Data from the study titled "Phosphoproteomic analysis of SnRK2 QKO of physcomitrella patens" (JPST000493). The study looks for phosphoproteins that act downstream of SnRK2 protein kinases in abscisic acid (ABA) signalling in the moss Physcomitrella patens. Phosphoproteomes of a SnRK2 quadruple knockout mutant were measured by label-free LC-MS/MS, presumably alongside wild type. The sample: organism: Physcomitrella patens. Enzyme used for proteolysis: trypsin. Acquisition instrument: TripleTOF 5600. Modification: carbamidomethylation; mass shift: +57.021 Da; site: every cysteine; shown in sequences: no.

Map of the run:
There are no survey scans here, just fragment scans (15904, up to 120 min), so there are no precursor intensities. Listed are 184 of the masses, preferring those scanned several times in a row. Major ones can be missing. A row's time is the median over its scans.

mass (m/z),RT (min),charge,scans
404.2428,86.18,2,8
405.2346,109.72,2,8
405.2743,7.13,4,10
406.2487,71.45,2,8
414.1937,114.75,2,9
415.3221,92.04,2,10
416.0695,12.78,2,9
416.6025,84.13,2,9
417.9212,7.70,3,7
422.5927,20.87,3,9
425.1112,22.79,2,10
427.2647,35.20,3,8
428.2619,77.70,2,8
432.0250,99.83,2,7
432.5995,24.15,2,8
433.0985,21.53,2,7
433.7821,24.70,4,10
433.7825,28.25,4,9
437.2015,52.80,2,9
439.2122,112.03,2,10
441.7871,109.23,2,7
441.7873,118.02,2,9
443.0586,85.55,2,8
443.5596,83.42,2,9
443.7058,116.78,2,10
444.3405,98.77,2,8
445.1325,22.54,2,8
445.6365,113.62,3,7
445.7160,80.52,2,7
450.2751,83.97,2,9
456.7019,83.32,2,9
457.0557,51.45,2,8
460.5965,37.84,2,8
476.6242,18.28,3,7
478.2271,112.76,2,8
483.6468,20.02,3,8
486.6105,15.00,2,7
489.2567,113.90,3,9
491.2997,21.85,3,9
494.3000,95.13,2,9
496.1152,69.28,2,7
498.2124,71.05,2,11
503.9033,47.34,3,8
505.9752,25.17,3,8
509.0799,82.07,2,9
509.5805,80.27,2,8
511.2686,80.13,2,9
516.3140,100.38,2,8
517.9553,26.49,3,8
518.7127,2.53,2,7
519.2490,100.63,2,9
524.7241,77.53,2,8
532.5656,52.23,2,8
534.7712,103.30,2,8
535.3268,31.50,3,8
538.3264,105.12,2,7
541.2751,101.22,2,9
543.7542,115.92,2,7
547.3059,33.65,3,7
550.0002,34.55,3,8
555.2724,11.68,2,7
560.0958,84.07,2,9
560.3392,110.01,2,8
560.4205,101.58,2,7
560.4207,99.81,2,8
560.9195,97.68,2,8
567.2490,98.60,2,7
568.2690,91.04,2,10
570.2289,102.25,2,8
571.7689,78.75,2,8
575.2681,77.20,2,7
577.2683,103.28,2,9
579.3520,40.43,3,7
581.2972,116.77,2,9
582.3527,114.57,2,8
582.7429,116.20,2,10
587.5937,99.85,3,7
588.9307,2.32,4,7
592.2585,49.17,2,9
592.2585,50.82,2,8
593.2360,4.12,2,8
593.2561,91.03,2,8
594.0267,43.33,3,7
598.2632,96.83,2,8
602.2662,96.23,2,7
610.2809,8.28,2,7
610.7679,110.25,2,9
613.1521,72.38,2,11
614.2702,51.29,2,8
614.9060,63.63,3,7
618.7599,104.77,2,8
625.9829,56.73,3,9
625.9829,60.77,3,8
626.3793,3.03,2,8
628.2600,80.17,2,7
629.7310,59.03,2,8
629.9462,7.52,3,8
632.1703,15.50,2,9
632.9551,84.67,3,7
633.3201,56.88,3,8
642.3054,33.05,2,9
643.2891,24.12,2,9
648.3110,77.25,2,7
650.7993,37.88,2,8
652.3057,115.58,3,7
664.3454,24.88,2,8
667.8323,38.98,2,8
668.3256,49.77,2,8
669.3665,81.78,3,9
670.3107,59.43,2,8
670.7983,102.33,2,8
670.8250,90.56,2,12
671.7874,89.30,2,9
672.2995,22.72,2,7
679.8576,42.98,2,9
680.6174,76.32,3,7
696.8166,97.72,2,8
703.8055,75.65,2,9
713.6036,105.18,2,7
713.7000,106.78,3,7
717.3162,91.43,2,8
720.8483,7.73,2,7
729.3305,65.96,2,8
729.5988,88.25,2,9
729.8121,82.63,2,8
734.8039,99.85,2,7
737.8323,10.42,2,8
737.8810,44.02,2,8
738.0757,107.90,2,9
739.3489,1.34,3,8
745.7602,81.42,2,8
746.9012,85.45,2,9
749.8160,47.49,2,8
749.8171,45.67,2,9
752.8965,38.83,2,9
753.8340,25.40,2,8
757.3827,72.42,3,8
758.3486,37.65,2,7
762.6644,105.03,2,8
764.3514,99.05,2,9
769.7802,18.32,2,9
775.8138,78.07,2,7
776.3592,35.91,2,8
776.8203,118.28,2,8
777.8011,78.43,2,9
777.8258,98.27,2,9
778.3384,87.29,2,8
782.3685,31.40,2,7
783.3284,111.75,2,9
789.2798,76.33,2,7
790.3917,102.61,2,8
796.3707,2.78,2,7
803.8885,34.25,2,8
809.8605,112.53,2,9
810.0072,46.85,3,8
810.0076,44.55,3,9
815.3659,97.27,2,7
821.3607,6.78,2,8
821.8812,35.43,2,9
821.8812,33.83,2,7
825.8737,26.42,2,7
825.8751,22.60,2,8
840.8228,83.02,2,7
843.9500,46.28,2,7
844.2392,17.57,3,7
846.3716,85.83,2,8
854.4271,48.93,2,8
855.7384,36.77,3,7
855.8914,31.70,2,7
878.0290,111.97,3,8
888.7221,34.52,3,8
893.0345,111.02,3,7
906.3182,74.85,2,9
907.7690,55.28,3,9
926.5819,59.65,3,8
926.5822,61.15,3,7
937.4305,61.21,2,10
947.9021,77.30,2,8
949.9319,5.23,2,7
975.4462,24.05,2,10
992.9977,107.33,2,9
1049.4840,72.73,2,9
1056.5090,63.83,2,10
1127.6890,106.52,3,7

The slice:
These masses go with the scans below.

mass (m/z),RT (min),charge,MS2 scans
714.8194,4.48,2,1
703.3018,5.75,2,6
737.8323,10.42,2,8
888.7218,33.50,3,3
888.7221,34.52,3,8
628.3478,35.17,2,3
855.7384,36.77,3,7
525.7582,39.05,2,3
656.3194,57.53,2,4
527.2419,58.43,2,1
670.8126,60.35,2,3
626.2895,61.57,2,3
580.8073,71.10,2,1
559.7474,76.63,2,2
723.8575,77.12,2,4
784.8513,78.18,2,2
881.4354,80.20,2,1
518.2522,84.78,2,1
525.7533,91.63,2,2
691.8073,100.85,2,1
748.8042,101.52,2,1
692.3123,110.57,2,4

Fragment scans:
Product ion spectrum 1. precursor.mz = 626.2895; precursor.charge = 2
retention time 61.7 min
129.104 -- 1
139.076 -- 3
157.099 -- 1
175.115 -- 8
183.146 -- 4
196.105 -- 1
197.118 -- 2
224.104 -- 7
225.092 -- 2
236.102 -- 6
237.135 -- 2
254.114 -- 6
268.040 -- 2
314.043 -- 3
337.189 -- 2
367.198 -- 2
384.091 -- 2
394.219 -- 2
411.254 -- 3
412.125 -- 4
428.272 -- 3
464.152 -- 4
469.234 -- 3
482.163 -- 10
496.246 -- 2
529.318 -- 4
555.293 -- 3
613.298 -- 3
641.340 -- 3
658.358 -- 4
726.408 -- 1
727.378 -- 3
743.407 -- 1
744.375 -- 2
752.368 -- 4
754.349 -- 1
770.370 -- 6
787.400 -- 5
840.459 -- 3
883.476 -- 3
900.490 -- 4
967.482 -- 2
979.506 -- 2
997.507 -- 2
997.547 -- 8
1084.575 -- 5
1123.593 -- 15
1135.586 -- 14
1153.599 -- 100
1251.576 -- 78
Ion assignments: 428.272 = y3 +PRR | 529.318 = y4 +T | 658.358 = y5 +E | 787.400 = y6 +E | 900.490 = y7 +I | 997.547 = y8 +P | 1084.575 = y9 +S | 641.340 = y5-NH3 | 770.370 = y6-NH3 | 883.476 = y7-NH3 | 254.114 = b3-H3PO4 | 367.198 = b4-H3PO4 | 496.246 = b5-H3PO4 | 1251.576 = precursor
Best match: S[Phospho]SPIEETPRR, probability 0.95

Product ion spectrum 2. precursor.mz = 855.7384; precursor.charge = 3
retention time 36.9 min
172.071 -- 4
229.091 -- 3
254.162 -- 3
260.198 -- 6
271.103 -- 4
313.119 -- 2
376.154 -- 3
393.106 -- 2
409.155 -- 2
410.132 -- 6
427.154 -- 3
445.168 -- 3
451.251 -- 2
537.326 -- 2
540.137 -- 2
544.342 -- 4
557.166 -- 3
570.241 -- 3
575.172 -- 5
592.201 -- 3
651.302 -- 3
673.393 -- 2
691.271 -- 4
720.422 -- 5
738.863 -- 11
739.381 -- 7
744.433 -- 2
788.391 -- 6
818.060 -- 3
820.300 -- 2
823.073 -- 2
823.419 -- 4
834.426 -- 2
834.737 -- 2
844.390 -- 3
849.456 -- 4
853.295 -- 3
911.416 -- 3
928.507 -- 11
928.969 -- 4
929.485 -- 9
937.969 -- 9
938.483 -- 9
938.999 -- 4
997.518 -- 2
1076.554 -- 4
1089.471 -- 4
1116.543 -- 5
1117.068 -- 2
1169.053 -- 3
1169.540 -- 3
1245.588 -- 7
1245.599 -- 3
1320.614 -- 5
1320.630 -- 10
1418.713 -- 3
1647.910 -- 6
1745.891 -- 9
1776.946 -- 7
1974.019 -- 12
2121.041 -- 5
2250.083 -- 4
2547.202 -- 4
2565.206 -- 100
Ion assignments: 260.198 = y2 +LK | 544.342 = y5 +NAV | 673.393 = y6 +E | 744.433 = y7 +A | 928.507 = y9 +PS | 1320.614 = y12 +PQS[Phospho] | 738.863 = y13^2 +R | 788.391 = y14^2 +V | 1745.891 = y16 +GL | 937.969 = y17^2 +E | 1974.019 = y18 +V | 2121.041 = y19 +M[Oxidation] | 2250.083 = y20 +E | 1169.053 = y21^2 +S | 172.071 = b2 +NG | 229.091 = b3 +G | 445.168 = b5 +SE | 592.201 = b6 +M[Oxidation] | 691.271 = b7 +V | 820.300 = b8 +E | 1089.471 = b11 +GLV | 1245.588 = b12 +R | 997.518 = y10-H3PO4 | 1647.910 = y16-H3PO4 | 1776.946 = y17-H3PO4 | 928.969 = y17-H2O^2 | 1076.554 = y20-H3PO4^2 | 1116.543 = y20-H2O^2 | 427.154 = b5-H2O | 575.172 = b6-NH3 | 823.073 = precursor-H3PO4^3 | 2565.206 = precursor | 254.162 = int. RP | 376.154 = int. EM[Oxidation]V
Best match: NGGSEM[Oxidation]VEGLVRPQS[Phospho]PSAENAVLK, probability 0.95

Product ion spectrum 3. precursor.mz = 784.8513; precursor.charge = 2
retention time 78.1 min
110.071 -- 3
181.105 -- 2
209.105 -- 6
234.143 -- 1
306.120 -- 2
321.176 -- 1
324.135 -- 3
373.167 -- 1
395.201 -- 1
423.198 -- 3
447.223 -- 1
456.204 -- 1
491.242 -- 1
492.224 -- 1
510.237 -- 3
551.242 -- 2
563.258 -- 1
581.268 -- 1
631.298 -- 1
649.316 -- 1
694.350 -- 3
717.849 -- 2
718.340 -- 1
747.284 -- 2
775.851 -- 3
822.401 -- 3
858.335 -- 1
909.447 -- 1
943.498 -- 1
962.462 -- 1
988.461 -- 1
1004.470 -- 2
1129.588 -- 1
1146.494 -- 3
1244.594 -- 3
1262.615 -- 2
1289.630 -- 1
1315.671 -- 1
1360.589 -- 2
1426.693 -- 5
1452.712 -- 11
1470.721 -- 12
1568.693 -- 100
Ion assignments: 234.143 = y2 +SK | 321.176 = y3 +S | 747.284 = y7 | 1146.494 = y11 | 1360.589 = y13 +DV | 209.105 = b2 +HA | 324.135 = b3 +D | 423.198 = b4 +V | 510.237 = b5 +S | 581.268 = b6 +A | 694.350 = b7 +L | 822.401 = b8 +Q | 909.447 = b9 +S | 491.242 = y5-H3PO4 | 649.316 = y7-H3PO4 | 858.335 = y8-NH3 | 1262.615 = y13-H3PO4 | 306.120 = b3-H2O | 492.224 = b5-H2O | 563.258 = b6-H2O | 962.462 = b10-H2O | 181.105 = a2 | 395.201 = a4 | 775.851 = precursor-H2O^2 | 1568.693 = precursor | 110.071 = immonium H
Best match: HADVSALQSATS[Phospho]SSK, probability 0.55; alternatively HADVSALQSAT[Phospho]SSSK, probability 0.35

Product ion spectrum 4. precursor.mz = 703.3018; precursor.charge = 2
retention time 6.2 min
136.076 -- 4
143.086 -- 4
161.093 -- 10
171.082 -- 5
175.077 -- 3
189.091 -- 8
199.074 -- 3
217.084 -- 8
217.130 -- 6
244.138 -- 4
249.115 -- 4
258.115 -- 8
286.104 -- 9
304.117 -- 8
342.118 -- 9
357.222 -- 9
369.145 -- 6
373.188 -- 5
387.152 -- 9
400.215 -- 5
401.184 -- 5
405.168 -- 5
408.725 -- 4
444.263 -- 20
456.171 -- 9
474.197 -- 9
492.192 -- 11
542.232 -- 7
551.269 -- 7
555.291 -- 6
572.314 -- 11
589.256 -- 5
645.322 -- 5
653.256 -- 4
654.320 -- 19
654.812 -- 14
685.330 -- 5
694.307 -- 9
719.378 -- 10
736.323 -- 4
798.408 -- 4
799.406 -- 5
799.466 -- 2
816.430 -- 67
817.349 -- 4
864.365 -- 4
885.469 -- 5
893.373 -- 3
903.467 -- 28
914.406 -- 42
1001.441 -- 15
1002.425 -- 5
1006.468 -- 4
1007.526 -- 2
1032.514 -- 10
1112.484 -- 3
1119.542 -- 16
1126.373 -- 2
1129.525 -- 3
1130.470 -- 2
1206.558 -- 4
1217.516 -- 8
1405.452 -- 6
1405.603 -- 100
Ion assignments: 342.118 = y2 +S[Phospho]R | 542.232 = y4 +SI | 817.349 = y6 +FQ | 914.406 = y7 +P | 1001.441 = y8 +S | 1130.470 = y9 +E | 1217.516 = y10 +S | 189.091 = b2 +TS | 405.168 = b4 +SE | 492.192 = b5 +S | 589.256 = b6 +P | 736.323 = b7 +F | 864.365 = b8 +Q | 244.138 = y2-H3PO4 | 357.222 = y3-H3PO4 | 444.263 = y4-H3PO4 | 572.314 = y5-H3PO4 | 653.256 = y5-NH3 | 719.378 = y6-H3PO4 | 816.430 = y7-H3PO4 | 408.725 = y7-H3PO4^2 | 903.467 = y8-H3PO4 | 1032.514 = y9-H3PO4 | 1112.484 = y9-H2O | 1119.542 = y10-H3PO4 | 1206.558 = y11-H3PO4 | 387.152 = b4-H2O | 161.093 = a2 | 654.320 = precursor-H3PO4^2 | 694.307 = precursor-H2O^2 | 1405.603 = precursor | 373.188 = int. PFQ
Best match: TSSESPFQSIS[Phospho]R, probability 0.99

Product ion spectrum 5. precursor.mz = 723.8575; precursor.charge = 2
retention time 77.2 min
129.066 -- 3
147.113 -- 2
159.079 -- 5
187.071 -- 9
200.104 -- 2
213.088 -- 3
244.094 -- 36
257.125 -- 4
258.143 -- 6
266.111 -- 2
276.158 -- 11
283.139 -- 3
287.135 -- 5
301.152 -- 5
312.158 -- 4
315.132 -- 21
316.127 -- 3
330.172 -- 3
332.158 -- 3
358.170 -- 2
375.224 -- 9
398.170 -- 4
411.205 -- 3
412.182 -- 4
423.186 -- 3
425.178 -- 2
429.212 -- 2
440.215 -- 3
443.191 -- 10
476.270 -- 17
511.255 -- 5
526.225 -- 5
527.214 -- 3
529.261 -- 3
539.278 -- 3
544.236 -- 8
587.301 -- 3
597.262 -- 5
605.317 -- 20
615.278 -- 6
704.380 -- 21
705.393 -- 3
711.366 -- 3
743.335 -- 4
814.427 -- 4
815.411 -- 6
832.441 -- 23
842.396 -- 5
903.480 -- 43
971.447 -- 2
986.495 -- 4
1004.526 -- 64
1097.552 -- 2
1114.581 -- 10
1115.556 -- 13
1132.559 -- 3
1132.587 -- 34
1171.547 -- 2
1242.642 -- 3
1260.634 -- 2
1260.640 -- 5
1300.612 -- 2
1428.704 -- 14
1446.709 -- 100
Ion assignments: 147.113 = y1 +K | 276.158 = y2 +E | 375.224 = y3 +V | 476.270 = y4 +T | 832.441 = y7 +EQV | 615.278 = b5 | 971.447 = b8 +EQV | 1300.612 = b11 +TVE | 258.143 = y2-H2O | 814.427 = y7-H2O | 815.411 = y7-NH3 | 597.262 = b5-H2O | 1446.709 = precursor
Best match: [Gln->pyro-Glu]-QDQLFEQVTVEK, probability 0.65; alternatively [Gln->pyro-Glu]-QDQLFQEVTVEK, probability 0.20

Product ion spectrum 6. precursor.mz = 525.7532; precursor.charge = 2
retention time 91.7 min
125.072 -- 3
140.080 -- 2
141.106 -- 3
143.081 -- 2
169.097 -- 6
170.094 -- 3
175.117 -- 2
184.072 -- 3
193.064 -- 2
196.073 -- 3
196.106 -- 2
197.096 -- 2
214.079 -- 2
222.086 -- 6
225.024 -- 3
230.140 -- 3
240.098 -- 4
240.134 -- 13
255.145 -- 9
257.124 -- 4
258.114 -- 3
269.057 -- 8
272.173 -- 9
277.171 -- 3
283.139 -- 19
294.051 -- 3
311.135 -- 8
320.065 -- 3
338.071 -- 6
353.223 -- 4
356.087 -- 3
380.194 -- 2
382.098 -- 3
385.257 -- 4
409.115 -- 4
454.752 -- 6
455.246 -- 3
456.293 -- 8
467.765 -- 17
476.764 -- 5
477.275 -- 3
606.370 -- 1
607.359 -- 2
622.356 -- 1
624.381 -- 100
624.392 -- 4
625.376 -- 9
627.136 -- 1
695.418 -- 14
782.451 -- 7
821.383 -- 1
Ion assignments: 175.117 = y1 +R | 272.173 = y2 +P | 385.257 = y3 +L | 456.293 = y4 +A | 624.381 = y6 +PA | 695.418 = y7 +A | 782.451 = y8 +S | 269.057 = b2 +S[Phospho]T | 356.087 = b3 +S | 255.145 = y2-NH3 | 607.359 = y6-NH3 | 338.071 = b3-H2O | 409.115 = b4-H2O | 476.764 = precursor-H3PO4^2 | 143.081 = int. AA | 169.097 = int. AP | 240.134 = int. APA
Best match: S[Phospho]TSAPAALPR, probability 0.70; alternatively ST[Phospho]SAPAALPR, probability 0.25

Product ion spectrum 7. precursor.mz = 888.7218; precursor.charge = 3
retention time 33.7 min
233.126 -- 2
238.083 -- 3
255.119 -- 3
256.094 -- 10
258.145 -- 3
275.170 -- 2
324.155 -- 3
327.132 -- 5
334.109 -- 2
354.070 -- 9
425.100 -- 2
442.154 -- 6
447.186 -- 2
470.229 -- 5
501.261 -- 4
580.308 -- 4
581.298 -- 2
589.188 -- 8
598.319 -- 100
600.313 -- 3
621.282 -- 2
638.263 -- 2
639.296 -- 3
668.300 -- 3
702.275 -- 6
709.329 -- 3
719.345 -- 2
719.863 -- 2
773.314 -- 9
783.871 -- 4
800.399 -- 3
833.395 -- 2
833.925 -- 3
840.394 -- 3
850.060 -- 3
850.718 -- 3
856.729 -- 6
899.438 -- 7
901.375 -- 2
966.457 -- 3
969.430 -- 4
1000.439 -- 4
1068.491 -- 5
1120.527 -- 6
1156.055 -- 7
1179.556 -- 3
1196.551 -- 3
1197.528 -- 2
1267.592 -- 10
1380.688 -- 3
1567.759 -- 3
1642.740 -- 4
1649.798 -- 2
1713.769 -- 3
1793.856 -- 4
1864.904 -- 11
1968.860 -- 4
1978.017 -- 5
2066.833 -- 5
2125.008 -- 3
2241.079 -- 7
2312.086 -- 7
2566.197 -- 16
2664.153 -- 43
Ion assignments: 275.170 = y2 +QK | 501.261 = y4 +PE | 598.319 = y5 +P | 899.438 = y8 +VSD | 719.345 = y13^2 | 783.871 = y14^2 +E | 833.395 = y15^2 +V | 1793.856 = y16 +Q | 1864.904 = y17 +A | 1978.017 = y18 +L | 2125.008 = y19 +M[Oxidation] | 1120.527 = y20^2 +D | 1156.055 = y21^2 +A | 354.070 = b3 +S[Phospho]DA | 425.100 = b4 +A | 2066.833 = b19 | 258.145 = y2-NH3 | 580.308 = y5-H2O | 581.298 = y5-NH3 | 256.094 = b3-H3PO4 | 327.132 = b4-H3PO4 | 442.154 = b5-H3PO4 | 589.188 = b6-H3PO4 | 702.275 = b7-H3PO4 | 773.314 = b8-H3PO4 | 901.375 = b9-H3PO4 | 1000.439 = b10-H3PO4 | 1968.860 = b19-H3PO4 | 2664.153 = precursor | 324.155 = int. PPE | 447.186 = int. ADM[Oxidation]L
Best match: S[Phospho]DAADM[Oxidation]LAQVESNHTVVSDPPEQK, probability 0.99

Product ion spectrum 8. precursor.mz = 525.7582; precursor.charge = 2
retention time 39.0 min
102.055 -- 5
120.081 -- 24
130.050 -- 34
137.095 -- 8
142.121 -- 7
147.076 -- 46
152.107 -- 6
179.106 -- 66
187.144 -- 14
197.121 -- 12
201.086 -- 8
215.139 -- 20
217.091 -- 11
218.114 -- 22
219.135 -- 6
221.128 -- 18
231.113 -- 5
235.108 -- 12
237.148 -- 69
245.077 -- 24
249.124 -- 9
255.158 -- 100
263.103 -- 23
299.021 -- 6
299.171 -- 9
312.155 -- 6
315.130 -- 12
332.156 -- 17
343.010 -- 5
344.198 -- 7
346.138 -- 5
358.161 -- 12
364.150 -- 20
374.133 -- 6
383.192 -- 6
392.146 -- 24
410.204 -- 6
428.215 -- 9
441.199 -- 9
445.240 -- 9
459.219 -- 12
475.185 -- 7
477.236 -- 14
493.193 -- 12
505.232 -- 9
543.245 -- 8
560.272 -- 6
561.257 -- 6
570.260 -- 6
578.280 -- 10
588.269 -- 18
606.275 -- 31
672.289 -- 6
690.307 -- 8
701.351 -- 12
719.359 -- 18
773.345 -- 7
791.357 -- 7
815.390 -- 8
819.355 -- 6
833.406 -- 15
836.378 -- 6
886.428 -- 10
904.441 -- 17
Ion assignments: 147.076 = y1 +Q | 218.114 = y2 +A | 332.156 = y3 +N | 445.240 = y4 +I | 836.378 = y7 +FDE | 215.139 = b2 +LT | 477.236 = b4 +FD | 606.275 = b5 +E | 719.359 = b6 +I | 833.406 = b7 +N | 904.441 = b8 +A | 130.050 = y1-NH3 | 201.086 = y2-NH3 | 315.130 = y3-NH3 | 428.215 = y4-NH3 | 672.289 = y6-NH3 | 819.355 = y7-NH3 | 344.198 = b3-H2O | 459.219 = b4-H2O | 588.269 = b5-H2O | 701.351 = b6-H2O | 815.390 = b7-H2O | 886.428 = b8-H2O | 187.144 = a2 | 578.280 = a5 | 221.128 = int. TF-CO | 231.113 = int. TF-H2O | 235.108 = int. FD-CO | 245.077 = int. DE | 249.124 = int. TF | 263.103 = int. FD | 299.171 = int. INA | 346.138 = int. TFD-H2O | 358.161 = int. DEI | 364.150 = int. TFD | 374.133 = int. FDE-H2O | 392.146 = int. FDE | 493.193 = int. TFDE | 505.232 = int. FDEI | 102.055 = immonium E | 120.081 = immonium F
Best match: LTFDEINAQ, probability 0.99

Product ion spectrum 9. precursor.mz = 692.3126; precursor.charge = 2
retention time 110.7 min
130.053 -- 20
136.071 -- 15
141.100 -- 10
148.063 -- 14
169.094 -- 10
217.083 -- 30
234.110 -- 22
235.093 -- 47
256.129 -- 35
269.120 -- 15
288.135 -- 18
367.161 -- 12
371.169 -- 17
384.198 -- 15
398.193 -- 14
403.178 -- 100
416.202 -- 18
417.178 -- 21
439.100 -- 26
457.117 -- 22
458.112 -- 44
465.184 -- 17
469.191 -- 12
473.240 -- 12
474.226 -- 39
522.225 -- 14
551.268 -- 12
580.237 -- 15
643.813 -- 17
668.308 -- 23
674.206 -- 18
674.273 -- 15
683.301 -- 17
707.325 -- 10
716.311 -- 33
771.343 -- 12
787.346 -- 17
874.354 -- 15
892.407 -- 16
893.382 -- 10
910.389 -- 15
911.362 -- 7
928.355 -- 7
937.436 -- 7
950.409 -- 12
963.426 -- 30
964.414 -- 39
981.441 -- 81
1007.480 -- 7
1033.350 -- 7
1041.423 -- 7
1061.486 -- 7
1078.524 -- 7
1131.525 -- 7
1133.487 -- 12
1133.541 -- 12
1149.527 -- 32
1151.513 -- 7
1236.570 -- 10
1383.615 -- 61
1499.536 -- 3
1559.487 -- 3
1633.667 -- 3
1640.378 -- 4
Ion assignments: 148.063 = y1 +Q[Deamidated] | 235.093 = y2 +S | 403.178 = y4 +PA | 474.226 = y5 +A | 716.311 = y8 +GGQ | 787.346 = y9 +A | 950.409 = y10 +Y | 668.308 = b6 | 910.389 = b9 +GGQ | 981.441 = b10 +A | 1149.527 = b12 +PA | 1236.570 = b13 +S | 217.083 = y2-H2O | 269.120 = b3-H2O | 417.178 = b4-NH3 | 580.237 = b5-NH3 | 707.325 = b7-H2O | 892.407 = b9-H2O | 893.382 = b9-NH3 | 963.426 = b10-H2O | 964.414 = b10-NH3 | 1061.486 = b11-NH3 | 1131.525 = b12-H2O | 683.301 = precursor-H2O^2 | 1383.615 = precursor | 256.129 = int. PAS
Best match: QGTFYAGGQAPASQ[Deamidated], probability 0.99

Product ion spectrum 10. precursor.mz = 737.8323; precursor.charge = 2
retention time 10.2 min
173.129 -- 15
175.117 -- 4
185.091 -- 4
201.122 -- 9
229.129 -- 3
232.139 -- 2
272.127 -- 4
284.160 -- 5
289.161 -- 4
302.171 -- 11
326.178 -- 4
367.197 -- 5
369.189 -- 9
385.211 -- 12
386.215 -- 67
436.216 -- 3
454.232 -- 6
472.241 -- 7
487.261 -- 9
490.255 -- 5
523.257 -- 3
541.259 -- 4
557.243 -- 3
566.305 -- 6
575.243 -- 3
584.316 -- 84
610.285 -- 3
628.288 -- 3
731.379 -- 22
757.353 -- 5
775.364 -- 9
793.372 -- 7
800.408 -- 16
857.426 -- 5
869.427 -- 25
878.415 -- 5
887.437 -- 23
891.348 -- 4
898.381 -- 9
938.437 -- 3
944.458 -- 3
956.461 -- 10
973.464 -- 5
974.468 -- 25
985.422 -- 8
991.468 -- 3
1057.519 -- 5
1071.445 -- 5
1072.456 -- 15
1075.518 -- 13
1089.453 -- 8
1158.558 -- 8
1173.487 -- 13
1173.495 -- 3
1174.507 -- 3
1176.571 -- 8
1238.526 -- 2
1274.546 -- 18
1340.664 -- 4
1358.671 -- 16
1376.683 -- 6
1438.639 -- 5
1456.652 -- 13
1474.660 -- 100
Ion assignments: 175.117 = y1 +R | 232.139 = y2 +G | 289.161 = y3 +G | 386.215 = y4 +P | 487.261 = y5 +T | 584.316 = y6 +P | 731.379 = y7 +F | 898.381 = y8 +S[Phospho] | 985.422 = y9 +S | 1072.456 = y10 +S | 1173.495 = y11 +T | 1274.546 = y12 +T | 201.122 = b2 +SL | 302.171 = b3 +T | 490.255 = b5 +TS | 891.348 = b8 +SS[Phospho]F | 1089.453 = b10 +PT | 369.189 = y4-NH3 | 566.305 = y6-H2O | 800.408 = y8-H3PO4 | 887.437 = y9-H3PO4 | 974.468 = y10-H3PO4 | 1075.518 = y11-H3PO4 | 1176.571 = y12-H3PO4 | 284.160 = b3-H2O | 385.211 = b4-H2O | 472.241 = b5-H2O | 793.372 = b8-H3PO4 | 991.468 = b10-H3PO4 | 1071.445 = b10-H2O | 173.129 = a2 | 1474.660 = precursor | 1174.507 = y11 M+1
Best match: SLTTSSS[Phospho]FPTPGGR, probability 0.99

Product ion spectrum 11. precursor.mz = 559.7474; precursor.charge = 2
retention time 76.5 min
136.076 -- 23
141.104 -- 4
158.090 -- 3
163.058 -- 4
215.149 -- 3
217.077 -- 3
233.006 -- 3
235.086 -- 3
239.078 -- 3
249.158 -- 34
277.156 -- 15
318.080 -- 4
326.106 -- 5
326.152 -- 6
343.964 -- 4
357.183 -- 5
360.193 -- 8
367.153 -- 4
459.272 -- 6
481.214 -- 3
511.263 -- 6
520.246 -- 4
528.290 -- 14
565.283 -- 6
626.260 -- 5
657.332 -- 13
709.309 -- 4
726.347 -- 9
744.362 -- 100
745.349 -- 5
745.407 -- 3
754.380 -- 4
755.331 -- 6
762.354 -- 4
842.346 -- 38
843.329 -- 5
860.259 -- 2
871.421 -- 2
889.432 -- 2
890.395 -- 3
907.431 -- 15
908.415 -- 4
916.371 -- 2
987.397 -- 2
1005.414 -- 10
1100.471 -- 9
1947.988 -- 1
Ion assignments: 360.193 = y3 +NAR | 459.272 = y4 +V | 626.260 = y5 +S[Phospho] | 842.346 = y7 +SE | 1005.414 = y8 +Y | 277.156 = b2 +LY | 158.090 = y1-NH3 | 528.290 = y5-H3PO4 | 657.332 = y6-H3PO4 | 744.362 = y7-H3PO4 | 907.431 = y8-H3PO4 | 987.397 = y8-H2O | 249.158 = a2 | 136.076 = immonium Y
Best match: LYSES[Phospho]VNAR, probability 0.99

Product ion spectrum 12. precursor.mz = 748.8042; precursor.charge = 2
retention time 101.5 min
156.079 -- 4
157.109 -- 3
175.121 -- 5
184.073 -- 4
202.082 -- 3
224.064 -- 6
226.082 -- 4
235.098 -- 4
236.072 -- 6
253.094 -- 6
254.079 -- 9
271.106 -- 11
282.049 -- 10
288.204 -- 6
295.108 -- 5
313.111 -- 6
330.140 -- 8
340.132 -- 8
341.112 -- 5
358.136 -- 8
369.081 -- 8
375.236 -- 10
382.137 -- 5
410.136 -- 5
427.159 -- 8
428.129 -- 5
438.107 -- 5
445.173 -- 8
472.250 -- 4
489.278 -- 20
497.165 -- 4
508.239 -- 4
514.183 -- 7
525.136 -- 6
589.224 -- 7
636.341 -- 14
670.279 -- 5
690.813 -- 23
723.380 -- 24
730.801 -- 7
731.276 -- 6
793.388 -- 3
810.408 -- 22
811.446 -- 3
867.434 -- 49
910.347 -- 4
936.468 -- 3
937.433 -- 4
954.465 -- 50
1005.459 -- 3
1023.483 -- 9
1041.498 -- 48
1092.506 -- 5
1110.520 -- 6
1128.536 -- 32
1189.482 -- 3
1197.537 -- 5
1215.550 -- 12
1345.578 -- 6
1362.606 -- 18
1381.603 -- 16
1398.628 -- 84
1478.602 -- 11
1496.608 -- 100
Ion assignments: 175.121 = y1 +R | 288.204 = y2 +L | 375.236 = y3 +S | 489.278 = y4 +N | 636.341 = y5 +F | 723.380 = y6 +S | 810.408 = y7 +S | 867.434 = y8 +G | 954.465 = y9 +S | 1041.498 = y10 +S | 1128.536 = y11 +S | 282.049 = b2 +S[Phospho]N | 369.081 = b3 +S | 157.109 = y1-H2O | 472.250 = y4-NH3 | 793.388 = y7-NH3 | 937.433 = y9-NH3 | 1023.483 = y10-H2O | 1110.520 = y11-H2O | 184.073 = b2-H3PO4 | 271.106 = b3-H3PO4 | 358.136 = b4-H3PO4 | 438.107 = b4-H2O | 445.173 = b5-H3PO4 | 525.136 = b5-H2O | 589.224 = b7-H3PO4 | 910.347 = b10-H3PO4 | 1496.608 = precursor | 202.082 = int. NS
Best match: S[Phospho]NSSSSGSSFNSLR, probability 0.90; alternatively SNS[Phospho]SSSGSSFNSLR, probability 0.05

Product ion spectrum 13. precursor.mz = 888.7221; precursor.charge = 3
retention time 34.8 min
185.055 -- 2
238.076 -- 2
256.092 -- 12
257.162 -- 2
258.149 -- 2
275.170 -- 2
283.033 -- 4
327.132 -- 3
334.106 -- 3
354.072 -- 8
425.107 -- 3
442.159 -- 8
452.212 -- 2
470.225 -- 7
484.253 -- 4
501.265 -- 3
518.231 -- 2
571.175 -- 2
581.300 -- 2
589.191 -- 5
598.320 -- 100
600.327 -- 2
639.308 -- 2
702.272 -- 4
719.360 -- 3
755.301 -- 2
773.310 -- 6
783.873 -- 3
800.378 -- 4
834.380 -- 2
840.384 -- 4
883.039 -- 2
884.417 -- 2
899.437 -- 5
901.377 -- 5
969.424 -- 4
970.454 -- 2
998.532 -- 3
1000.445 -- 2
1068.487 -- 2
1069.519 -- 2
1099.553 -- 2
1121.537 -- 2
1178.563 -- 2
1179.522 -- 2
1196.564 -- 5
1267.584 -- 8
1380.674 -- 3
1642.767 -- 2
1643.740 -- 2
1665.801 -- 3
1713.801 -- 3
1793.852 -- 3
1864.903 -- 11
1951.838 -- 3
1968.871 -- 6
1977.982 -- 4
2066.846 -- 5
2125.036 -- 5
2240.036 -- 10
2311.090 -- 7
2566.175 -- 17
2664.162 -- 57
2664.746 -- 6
Same precursor as scan 7. Recurring here: that scan's y5, y8, y13^2, y14^2, y16, y17, y18 and y19.
Ion assignments: 275.170 = y2 +QK | 501.265 = y4 +PE | 598.320 = y5 +P | 800.378 = y7 +SD | 899.437 = y8 +V | 998.532 = y9 +V | 1099.553 = y10 +T | 719.360 = y13^2 +SNH | 783.873 = y14^2 +E | 1665.801 = y15 +V | 1793.852 = y16 +Q | 1864.903 = y17 +A | 1977.982 = y18 +L | 2125.036 = y19 +M[Oxidation] | 2240.036 = y20 +D | 2311.090 = y21 +A | 283.033 = b2 +S[Phospho]D | 354.072 = b3 +A | 425.107 = b4 +A | 1951.838 = b18 | 2066.846 = b19 +D | 257.162 = y2-H2O | 258.149 = y2-NH3 | 581.300 = y5-NH3 | 185.055 = b2-H3PO4 | 256.092 = b3-H3PO4 | 327.132 = b4-H3PO4 | 442.159 = b5-H3PO4 | 589.191 = b6-H3PO4 | 702.272 = b7-H3PO4 | 773.310 = b8-H3PO4 | 901.377 = b9-H3PO4 | 1000.445 = b10-H3PO4 | 834.380 = b16-H3PO4^2 | 1968.871 = b19-H3PO4 | 883.039 = precursor-NH3^3 | 2664.162 = precursor | 334.106 = int. ADM[Oxidation] | 452.212 = int. PPEQ
Best match: S[Phospho]DAADM[Oxidation]LAQVESNHTVVSDPPEQK, probability 0.99

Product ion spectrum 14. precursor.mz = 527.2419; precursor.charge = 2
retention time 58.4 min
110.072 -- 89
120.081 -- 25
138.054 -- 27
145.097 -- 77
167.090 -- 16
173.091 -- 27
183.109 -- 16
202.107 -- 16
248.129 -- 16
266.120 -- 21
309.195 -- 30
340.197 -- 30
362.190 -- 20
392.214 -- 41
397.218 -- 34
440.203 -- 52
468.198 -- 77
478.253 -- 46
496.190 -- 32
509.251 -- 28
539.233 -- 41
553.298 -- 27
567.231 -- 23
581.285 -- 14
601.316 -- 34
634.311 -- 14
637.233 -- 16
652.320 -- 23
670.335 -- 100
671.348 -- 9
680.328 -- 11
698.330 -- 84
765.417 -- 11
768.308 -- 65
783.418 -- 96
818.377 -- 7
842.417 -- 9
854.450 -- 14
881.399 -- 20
Ion assignments: 340.197 = y3 +HAL | 397.218 = y4 +G | 601.316 = y6 +GF | 768.308 = y7 +S[Phospho] | 881.399 = y8 +I | 173.091 = b2 +TA | 670.335 = y7-H3PO4 | 783.418 = y8-H3PO4 | 392.214 = y8-H3PO4^2 | 854.450 = y9-H3PO4 | 145.097 = a2 | 478.253 = precursor-H3PO4^2 | 110.072 = immonium H | 120.081 = immonium F
Best match: TAIS[Phospho]GFGHAL, probability 0.99

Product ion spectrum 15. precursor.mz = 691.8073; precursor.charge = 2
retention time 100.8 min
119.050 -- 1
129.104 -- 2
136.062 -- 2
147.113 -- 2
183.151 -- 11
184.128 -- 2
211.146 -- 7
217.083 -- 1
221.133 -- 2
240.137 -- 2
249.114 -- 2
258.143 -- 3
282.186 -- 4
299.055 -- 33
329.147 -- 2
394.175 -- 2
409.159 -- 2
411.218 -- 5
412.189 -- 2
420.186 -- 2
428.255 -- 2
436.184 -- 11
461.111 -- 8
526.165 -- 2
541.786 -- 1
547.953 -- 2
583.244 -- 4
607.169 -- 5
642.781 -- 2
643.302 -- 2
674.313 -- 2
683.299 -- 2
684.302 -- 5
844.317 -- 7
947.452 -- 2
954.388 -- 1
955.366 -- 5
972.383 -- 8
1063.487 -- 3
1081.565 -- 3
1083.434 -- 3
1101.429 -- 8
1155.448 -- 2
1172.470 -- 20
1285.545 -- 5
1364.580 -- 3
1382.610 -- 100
Ion assignments: 147.113 = y1 +K | 436.184 = y3 +CE | 583.244 = y4 +F | 684.302 = y5 +T | 844.317 = y6 +C | 972.383 = y7 +Q | 1101.429 = y8 +E | 1172.470 = y9 +A | 1285.545 = y10 +L | 211.146 = b2 +PL | 282.186 = b3 +A | 411.218 = b4 +E | 258.143 = y2-H2O | 954.388 = y7-H2O | 955.366 = y7-NH3 | 1083.434 = y8-H2O | 1155.448 = y9-NH3 | 183.151 = a2 | 683.299 = precursor-NH3^2 | 1382.610 = precursor
Best match: PLAEQCTFCEK, probability 0.99

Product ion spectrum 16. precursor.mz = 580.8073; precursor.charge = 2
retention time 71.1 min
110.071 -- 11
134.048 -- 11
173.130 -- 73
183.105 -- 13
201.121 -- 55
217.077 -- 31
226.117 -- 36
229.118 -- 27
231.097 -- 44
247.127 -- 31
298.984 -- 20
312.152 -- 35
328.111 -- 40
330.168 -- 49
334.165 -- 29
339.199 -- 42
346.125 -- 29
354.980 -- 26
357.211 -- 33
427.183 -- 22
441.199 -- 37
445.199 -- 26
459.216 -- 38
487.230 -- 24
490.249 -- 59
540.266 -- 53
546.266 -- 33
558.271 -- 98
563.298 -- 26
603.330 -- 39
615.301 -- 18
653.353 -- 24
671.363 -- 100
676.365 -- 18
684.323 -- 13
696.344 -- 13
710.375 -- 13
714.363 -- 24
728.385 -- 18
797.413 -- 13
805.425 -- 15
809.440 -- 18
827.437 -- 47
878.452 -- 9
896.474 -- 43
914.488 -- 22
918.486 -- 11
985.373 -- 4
Ion assignments: 247.127 = y2 +ID | 334.165 = y3 +S | 490.249 = y5 +GV | 603.330 = y6 +I | 229.118 = b2 +LD | 330.168 = b3 +T | 459.216 = b4 +E | 558.271 = b5 +V | 671.363 = b6 +I | 728.385 = b7 +G | 827.437 = b8 +V | 914.488 = b9 +S | 312.152 = b3-H2O | 441.199 = b4-H2O | 540.266 = b5-H2O | 653.353 = b6-H2O | 710.375 = b7-H2O | 809.440 = b8-H2O | 896.474 = b9-H2O | 201.121 = a2 | 231.097 = int. TE | 346.125 = int. DTE | 357.211 = int. IGVS
Best match: LDTEVIGVSID, probability 0.98

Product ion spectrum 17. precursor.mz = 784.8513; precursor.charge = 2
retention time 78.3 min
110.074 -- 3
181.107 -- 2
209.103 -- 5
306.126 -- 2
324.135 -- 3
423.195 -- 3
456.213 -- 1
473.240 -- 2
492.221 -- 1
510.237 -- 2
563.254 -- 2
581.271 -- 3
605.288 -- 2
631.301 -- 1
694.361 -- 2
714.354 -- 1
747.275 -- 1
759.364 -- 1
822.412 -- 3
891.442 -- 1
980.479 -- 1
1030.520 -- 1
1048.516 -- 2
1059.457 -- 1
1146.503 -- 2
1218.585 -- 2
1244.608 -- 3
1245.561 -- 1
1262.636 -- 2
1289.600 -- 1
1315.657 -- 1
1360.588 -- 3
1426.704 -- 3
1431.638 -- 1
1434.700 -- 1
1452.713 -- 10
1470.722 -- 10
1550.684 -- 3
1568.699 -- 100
Ion assignments: 1059.457 = y10 | 1146.503 = y11 +S | 1245.561 = y12 +V | 1360.588 = y13 +D | 1431.638 = y14 +A | 209.103 = b2 +HA | 324.135 = b3 +D | 423.195 = b4 +V | 510.237 = b5 +S | 581.271 = b6 +A | 694.361 = b7 +L | 822.412 = b8 +Q | 980.479 = b10 +SA | 1048.516 = y11-H3PO4 | 1262.636 = y13-H3PO4 | 492.221 = b5-H2O | 563.254 = b6-H2O | 891.442 = b9-H2O | 181.107 = a2 | 1568.699 = precursor
Best match: HADVSALQSATSSS[Phospho]K, probability 0.35; alternatively HADVSALQSATS[Phospho]SSK, probability 0.25; alternatively HADVSALQSATSS[Phospho]SK, probability 0.20; alternatively HADVSALQSAT[Phospho]SSSK, probability 0.15

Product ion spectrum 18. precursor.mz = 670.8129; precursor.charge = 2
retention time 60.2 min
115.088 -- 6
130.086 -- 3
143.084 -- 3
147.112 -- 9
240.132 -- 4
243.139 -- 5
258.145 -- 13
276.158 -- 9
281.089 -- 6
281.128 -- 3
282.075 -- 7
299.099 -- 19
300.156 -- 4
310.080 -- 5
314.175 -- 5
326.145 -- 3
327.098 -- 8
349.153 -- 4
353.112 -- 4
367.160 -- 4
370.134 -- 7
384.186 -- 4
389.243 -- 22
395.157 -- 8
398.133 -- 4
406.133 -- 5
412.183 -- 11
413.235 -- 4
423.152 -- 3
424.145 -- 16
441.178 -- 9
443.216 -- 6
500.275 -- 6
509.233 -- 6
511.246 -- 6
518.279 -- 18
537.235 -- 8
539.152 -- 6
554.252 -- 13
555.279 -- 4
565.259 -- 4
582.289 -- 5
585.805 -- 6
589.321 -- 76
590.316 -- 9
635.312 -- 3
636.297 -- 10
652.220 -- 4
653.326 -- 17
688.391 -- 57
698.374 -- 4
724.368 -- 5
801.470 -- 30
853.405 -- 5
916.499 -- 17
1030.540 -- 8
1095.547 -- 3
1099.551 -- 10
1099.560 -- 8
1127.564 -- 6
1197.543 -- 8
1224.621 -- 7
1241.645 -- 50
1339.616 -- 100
Ion assignments: none made
Best match: not identified

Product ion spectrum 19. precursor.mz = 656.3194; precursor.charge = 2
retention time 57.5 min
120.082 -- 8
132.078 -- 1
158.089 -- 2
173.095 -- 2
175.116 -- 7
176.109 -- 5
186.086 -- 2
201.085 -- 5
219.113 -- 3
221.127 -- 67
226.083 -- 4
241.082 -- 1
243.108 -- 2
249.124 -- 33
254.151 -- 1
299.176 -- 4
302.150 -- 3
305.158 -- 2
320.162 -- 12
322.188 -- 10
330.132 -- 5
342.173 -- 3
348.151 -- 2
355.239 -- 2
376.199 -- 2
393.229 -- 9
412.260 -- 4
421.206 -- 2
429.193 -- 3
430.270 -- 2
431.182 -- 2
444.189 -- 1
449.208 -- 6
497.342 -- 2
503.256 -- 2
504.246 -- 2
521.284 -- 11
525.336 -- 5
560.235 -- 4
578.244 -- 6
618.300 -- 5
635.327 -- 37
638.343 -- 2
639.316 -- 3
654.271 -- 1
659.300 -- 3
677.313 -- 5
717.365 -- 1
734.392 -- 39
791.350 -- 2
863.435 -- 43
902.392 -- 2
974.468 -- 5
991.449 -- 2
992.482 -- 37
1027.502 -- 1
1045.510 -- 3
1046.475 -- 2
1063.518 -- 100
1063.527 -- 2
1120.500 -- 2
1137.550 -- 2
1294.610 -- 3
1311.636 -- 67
Ion assignments: 175.116 = y1 +R | 322.188 = y2 +F | 393.229 = y3 +A | 521.284 = y4 +Q | 635.327 = y5 +N | 734.392 = y6 +V | 863.435 = y7 +E | 992.482 = y8 +E | 1063.518 = y9 +A | 249.124 = b2 +TF | 320.162 = b3 +A | 449.208 = b4 +E | 578.244 = b5 +E | 677.313 = b6 +V | 791.350 = b7 +N | 305.158 = y2-NH3 | 376.199 = y3-NH3 | 618.300 = y5-NH3 | 717.365 = y6-NH3 | 974.468 = y8-H2O | 1045.510 = y9-H2O | 1046.475 = y9-NH3 | 302.150 = b3-H2O | 560.235 = b5-H2O | 659.300 = b6-H2O | 902.392 = b8-NH3 | 1120.500 = b10-NH3 | 221.127 = a2 | 421.206 = a4 | 1311.636 = precursor | 201.085 = int. AE | 219.113 = int. FA | 243.108 = int. NQ | 330.132 = int. AEE | 120.082 = immonium F
Best match: TFAEEVNQAFR, probability 0.99

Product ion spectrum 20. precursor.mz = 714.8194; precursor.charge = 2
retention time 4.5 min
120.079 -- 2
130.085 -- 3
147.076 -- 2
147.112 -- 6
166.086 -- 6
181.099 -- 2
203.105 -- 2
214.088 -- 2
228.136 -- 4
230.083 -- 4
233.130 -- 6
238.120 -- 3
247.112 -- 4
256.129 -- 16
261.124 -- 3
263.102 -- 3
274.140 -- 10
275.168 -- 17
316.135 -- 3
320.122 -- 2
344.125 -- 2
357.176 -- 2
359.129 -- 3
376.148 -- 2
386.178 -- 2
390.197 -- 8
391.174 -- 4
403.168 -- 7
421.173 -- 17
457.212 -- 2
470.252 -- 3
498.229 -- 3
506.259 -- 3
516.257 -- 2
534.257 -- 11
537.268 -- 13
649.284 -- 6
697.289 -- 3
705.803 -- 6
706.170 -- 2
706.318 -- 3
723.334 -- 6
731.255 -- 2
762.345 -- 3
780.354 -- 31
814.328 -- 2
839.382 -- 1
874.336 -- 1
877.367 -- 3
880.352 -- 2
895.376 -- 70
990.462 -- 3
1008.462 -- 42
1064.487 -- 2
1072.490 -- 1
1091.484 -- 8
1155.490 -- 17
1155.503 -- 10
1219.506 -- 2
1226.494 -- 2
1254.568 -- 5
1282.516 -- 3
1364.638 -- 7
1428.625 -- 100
Ion assignments: 147.112 = y1 +K | 275.168 = y3 +GA | 390.197 = y4 +D | 537.268 = y5 +F | 723.334 = y7 +GE | 780.354 = y8 +G | 895.376 = y9 +D | 1008.462 = y10 +I | 1155.503 = y11 +M[Oxidation] | 1254.568 = y12 +V | 274.140 = b3 +SSV | 421.173 = b4 +M[Oxidation] | 534.257 = b5 +I | 649.284 = b6 +D | 706.318 = b7 +G | 1282.516 = b13 | 130.085 = y1-NH3 | 762.345 = y8-H2O | 877.367 = y9-H2O | 990.462 = y10-H2O | 256.129 = b3-H2O | 357.176 = b4-CH4SO | 403.168 = b4-H2O | 516.257 = b5-H2O | 147.076 = a2 | 705.803 = precursor-H2O^2 | 1428.625 = precursor | 233.130 = int. M[Oxidation]I-CO | 247.112 = int. VM[Oxidation] | 261.124 = int. M[Oxidation]I | 263.102 = int. FD | 320.122 = int. FDG | 120.079 = immonium F
Best match: SSVM[Oxidation]IDGGEFDGAK, probability 0.99

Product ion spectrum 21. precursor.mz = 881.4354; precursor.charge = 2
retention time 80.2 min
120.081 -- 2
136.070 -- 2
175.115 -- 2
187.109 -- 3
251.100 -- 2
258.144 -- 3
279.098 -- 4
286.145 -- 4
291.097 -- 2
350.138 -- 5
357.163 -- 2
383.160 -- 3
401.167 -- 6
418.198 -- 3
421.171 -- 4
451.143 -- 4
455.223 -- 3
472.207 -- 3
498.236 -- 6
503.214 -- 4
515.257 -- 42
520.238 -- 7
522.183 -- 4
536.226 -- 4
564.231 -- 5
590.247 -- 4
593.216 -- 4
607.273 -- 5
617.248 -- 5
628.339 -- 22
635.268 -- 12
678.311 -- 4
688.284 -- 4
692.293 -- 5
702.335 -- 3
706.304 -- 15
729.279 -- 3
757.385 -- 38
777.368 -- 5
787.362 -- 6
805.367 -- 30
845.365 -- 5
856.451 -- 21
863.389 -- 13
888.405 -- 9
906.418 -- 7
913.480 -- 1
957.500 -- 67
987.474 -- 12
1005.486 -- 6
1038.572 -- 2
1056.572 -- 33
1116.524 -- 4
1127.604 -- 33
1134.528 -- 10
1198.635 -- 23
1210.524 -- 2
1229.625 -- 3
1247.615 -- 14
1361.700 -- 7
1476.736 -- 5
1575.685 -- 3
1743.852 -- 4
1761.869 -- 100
Ion assignments: 515.257 = y5 | 628.339 = y6 +L | 757.385 = y7 +Q[Deamidated] | 856.451 = y8 +V | 957.500 = y9 +T | 1056.572 = y10 +V | 1127.604 = y11 +A | 1198.635 = y12 +A | 1361.700 = y13 +Y | 1476.736 = y14 +D | 401.167 = b4 | 564.231 = b5 +Y | 635.268 = b6 +A | 706.304 = b7 +A | 805.367 = b8 +V | 906.418 = b9 +T | 1005.486 = b10 +V | 1134.528 = b11 +Q[Deamidated] | 1247.615 = b12 +L | 498.236 = y5-NH3 | 383.160 = b4-H2O | 787.362 = b8-H2O | 888.405 = b9-H2O | 987.474 = b10-H2O | 1116.524 = b11-H2O | 258.144 = a3 | 607.273 = a6 | 678.311 = a7 | 1761.869 = precursor | 279.098 = int. DY | 421.171 = int. DYAA
Best match: DGIDYAAVTVQ[Deamidated]LPGGER, probability 0.99

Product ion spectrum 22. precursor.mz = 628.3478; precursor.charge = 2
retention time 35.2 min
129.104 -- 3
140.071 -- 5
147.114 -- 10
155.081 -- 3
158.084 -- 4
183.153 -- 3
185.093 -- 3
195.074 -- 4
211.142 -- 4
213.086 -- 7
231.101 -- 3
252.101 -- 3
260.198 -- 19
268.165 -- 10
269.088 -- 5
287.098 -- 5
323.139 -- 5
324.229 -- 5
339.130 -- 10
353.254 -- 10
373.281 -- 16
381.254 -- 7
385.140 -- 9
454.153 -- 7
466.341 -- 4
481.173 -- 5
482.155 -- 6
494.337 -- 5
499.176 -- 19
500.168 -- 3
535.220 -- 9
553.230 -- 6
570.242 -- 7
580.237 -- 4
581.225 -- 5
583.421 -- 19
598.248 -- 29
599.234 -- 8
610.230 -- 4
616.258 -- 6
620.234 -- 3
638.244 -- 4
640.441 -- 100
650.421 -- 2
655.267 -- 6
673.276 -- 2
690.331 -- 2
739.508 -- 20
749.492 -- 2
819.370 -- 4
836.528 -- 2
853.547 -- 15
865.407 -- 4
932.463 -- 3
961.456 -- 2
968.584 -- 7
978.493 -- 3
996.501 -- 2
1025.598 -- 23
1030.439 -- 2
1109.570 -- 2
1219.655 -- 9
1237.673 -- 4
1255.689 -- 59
Ion assignments: 147.114 = y1 +K | 260.198 = y2 +L | 373.281 = y3 +L | 583.421 = y5 +PL | 640.441 = y6 +G | 739.508 = y7 +V | 853.547 = y8 +N | 968.584 = y9 +D | 1025.598 = y10 +G | 231.101 = b2 +ET | 616.258 = b6 | 673.276 = b7 +G | 996.501 = b10 +PLL | 1109.570 = b11 +L | 129.104 = y1-H2O | 836.528 = y8-NH3 | 213.086 = b2-H2O | 385.140 = b4-H2O | 499.176 = b5-H2O | 500.168 = b5-NH3 | 598.248 = b6-H2O | 599.234 = b6-NH3 | 655.267 = b7-H2O | 865.407 = b9-H2O | 978.493 = b10-H2O | 1255.689 = precursor | 155.081 = int. GP | 268.165 = int. GPL | 287.098 = int. GDN | 324.229 = int. PLL
Best match: ETGDNVGPLLLK, probability 0.98

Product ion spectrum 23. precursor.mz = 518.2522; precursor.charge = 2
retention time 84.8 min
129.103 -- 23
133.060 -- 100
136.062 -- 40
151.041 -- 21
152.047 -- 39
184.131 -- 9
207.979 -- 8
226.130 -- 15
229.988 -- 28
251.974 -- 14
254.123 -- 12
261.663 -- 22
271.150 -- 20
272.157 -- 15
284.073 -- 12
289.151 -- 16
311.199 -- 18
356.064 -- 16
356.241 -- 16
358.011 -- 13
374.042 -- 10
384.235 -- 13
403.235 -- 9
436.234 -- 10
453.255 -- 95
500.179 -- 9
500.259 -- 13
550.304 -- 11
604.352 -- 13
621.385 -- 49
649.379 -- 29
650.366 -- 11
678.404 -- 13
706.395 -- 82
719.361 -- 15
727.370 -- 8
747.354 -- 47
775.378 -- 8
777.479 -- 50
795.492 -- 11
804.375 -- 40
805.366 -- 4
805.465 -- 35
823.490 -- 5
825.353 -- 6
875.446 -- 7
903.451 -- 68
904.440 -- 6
Ion assignments: 133.060 = y1 +N | 289.151 = y3 +GV | 271.150 = b2 +RN | 384.235 = b3 +L | 747.354 = b6 +S[Phospho]PV | 804.375 = b7 +G | 903.451 = b8 +V | 254.123 = b2-NH3 | 453.255 = b4-H3PO4 | 550.304 = b5-H3PO4 | 649.379 = b6-H3PO4 | 706.395 = b7-H3PO4 | 805.465 = b8-H3PO4 | 403.235 = b8-H3PO4^2 | 356.241 = a3 | 719.361 = a6 | 875.446 = a8
Best match: RNLS[Phospho]PVGVN, probability 0.99

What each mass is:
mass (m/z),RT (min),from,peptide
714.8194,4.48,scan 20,SSVM[Oxidation]IDGGEFDGAK
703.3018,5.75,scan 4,TSSESPFQSIS[Phospho]R
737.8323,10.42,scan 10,SLTTSSS[Phospho]FPTPGGR
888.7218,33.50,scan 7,S[Phospho]DAADM[Oxidation]LAQVESNHTVVSDPPEQK
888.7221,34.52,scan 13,S[Phospho]DAADM[Oxidation]LAQVESNHTVVSDPPEQK
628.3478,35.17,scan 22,ETGDNVGPLLLK
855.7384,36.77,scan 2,NGGSEM[Oxidation]VEGLVRPQS[Phospho]PSAENAVLK
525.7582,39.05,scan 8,LTFDEINAQ
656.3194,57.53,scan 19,TFAEEVNQAFR
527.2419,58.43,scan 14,TAIS[Phospho]GFGHAL
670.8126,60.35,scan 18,not assigned
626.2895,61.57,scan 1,S[Phospho]SPIEETPRR
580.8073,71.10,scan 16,LDTEVIGVSID
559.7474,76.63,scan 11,LYSES[Phospho]VNAR
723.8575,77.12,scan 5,[Gln->pyro-Glu]-QDQLFEQVTVEK (uncertain)
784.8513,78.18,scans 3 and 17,HADVSALQSATS[Phospho]SSK (site uncertain)
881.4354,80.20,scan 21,DGIDYAAVTVQ[Deamidated]LPGGER
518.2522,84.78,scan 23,RNLS[Phospho]PVGVN
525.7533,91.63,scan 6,S[Phospho]TSAPAALPR (site uncertain)
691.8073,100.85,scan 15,PLAEQCTFCEK
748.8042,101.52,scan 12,S[Phospho]NSSSSGSSFNSLR (site uncertain)
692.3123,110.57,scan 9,QGTFYAGGQAPASQ[Deamidated]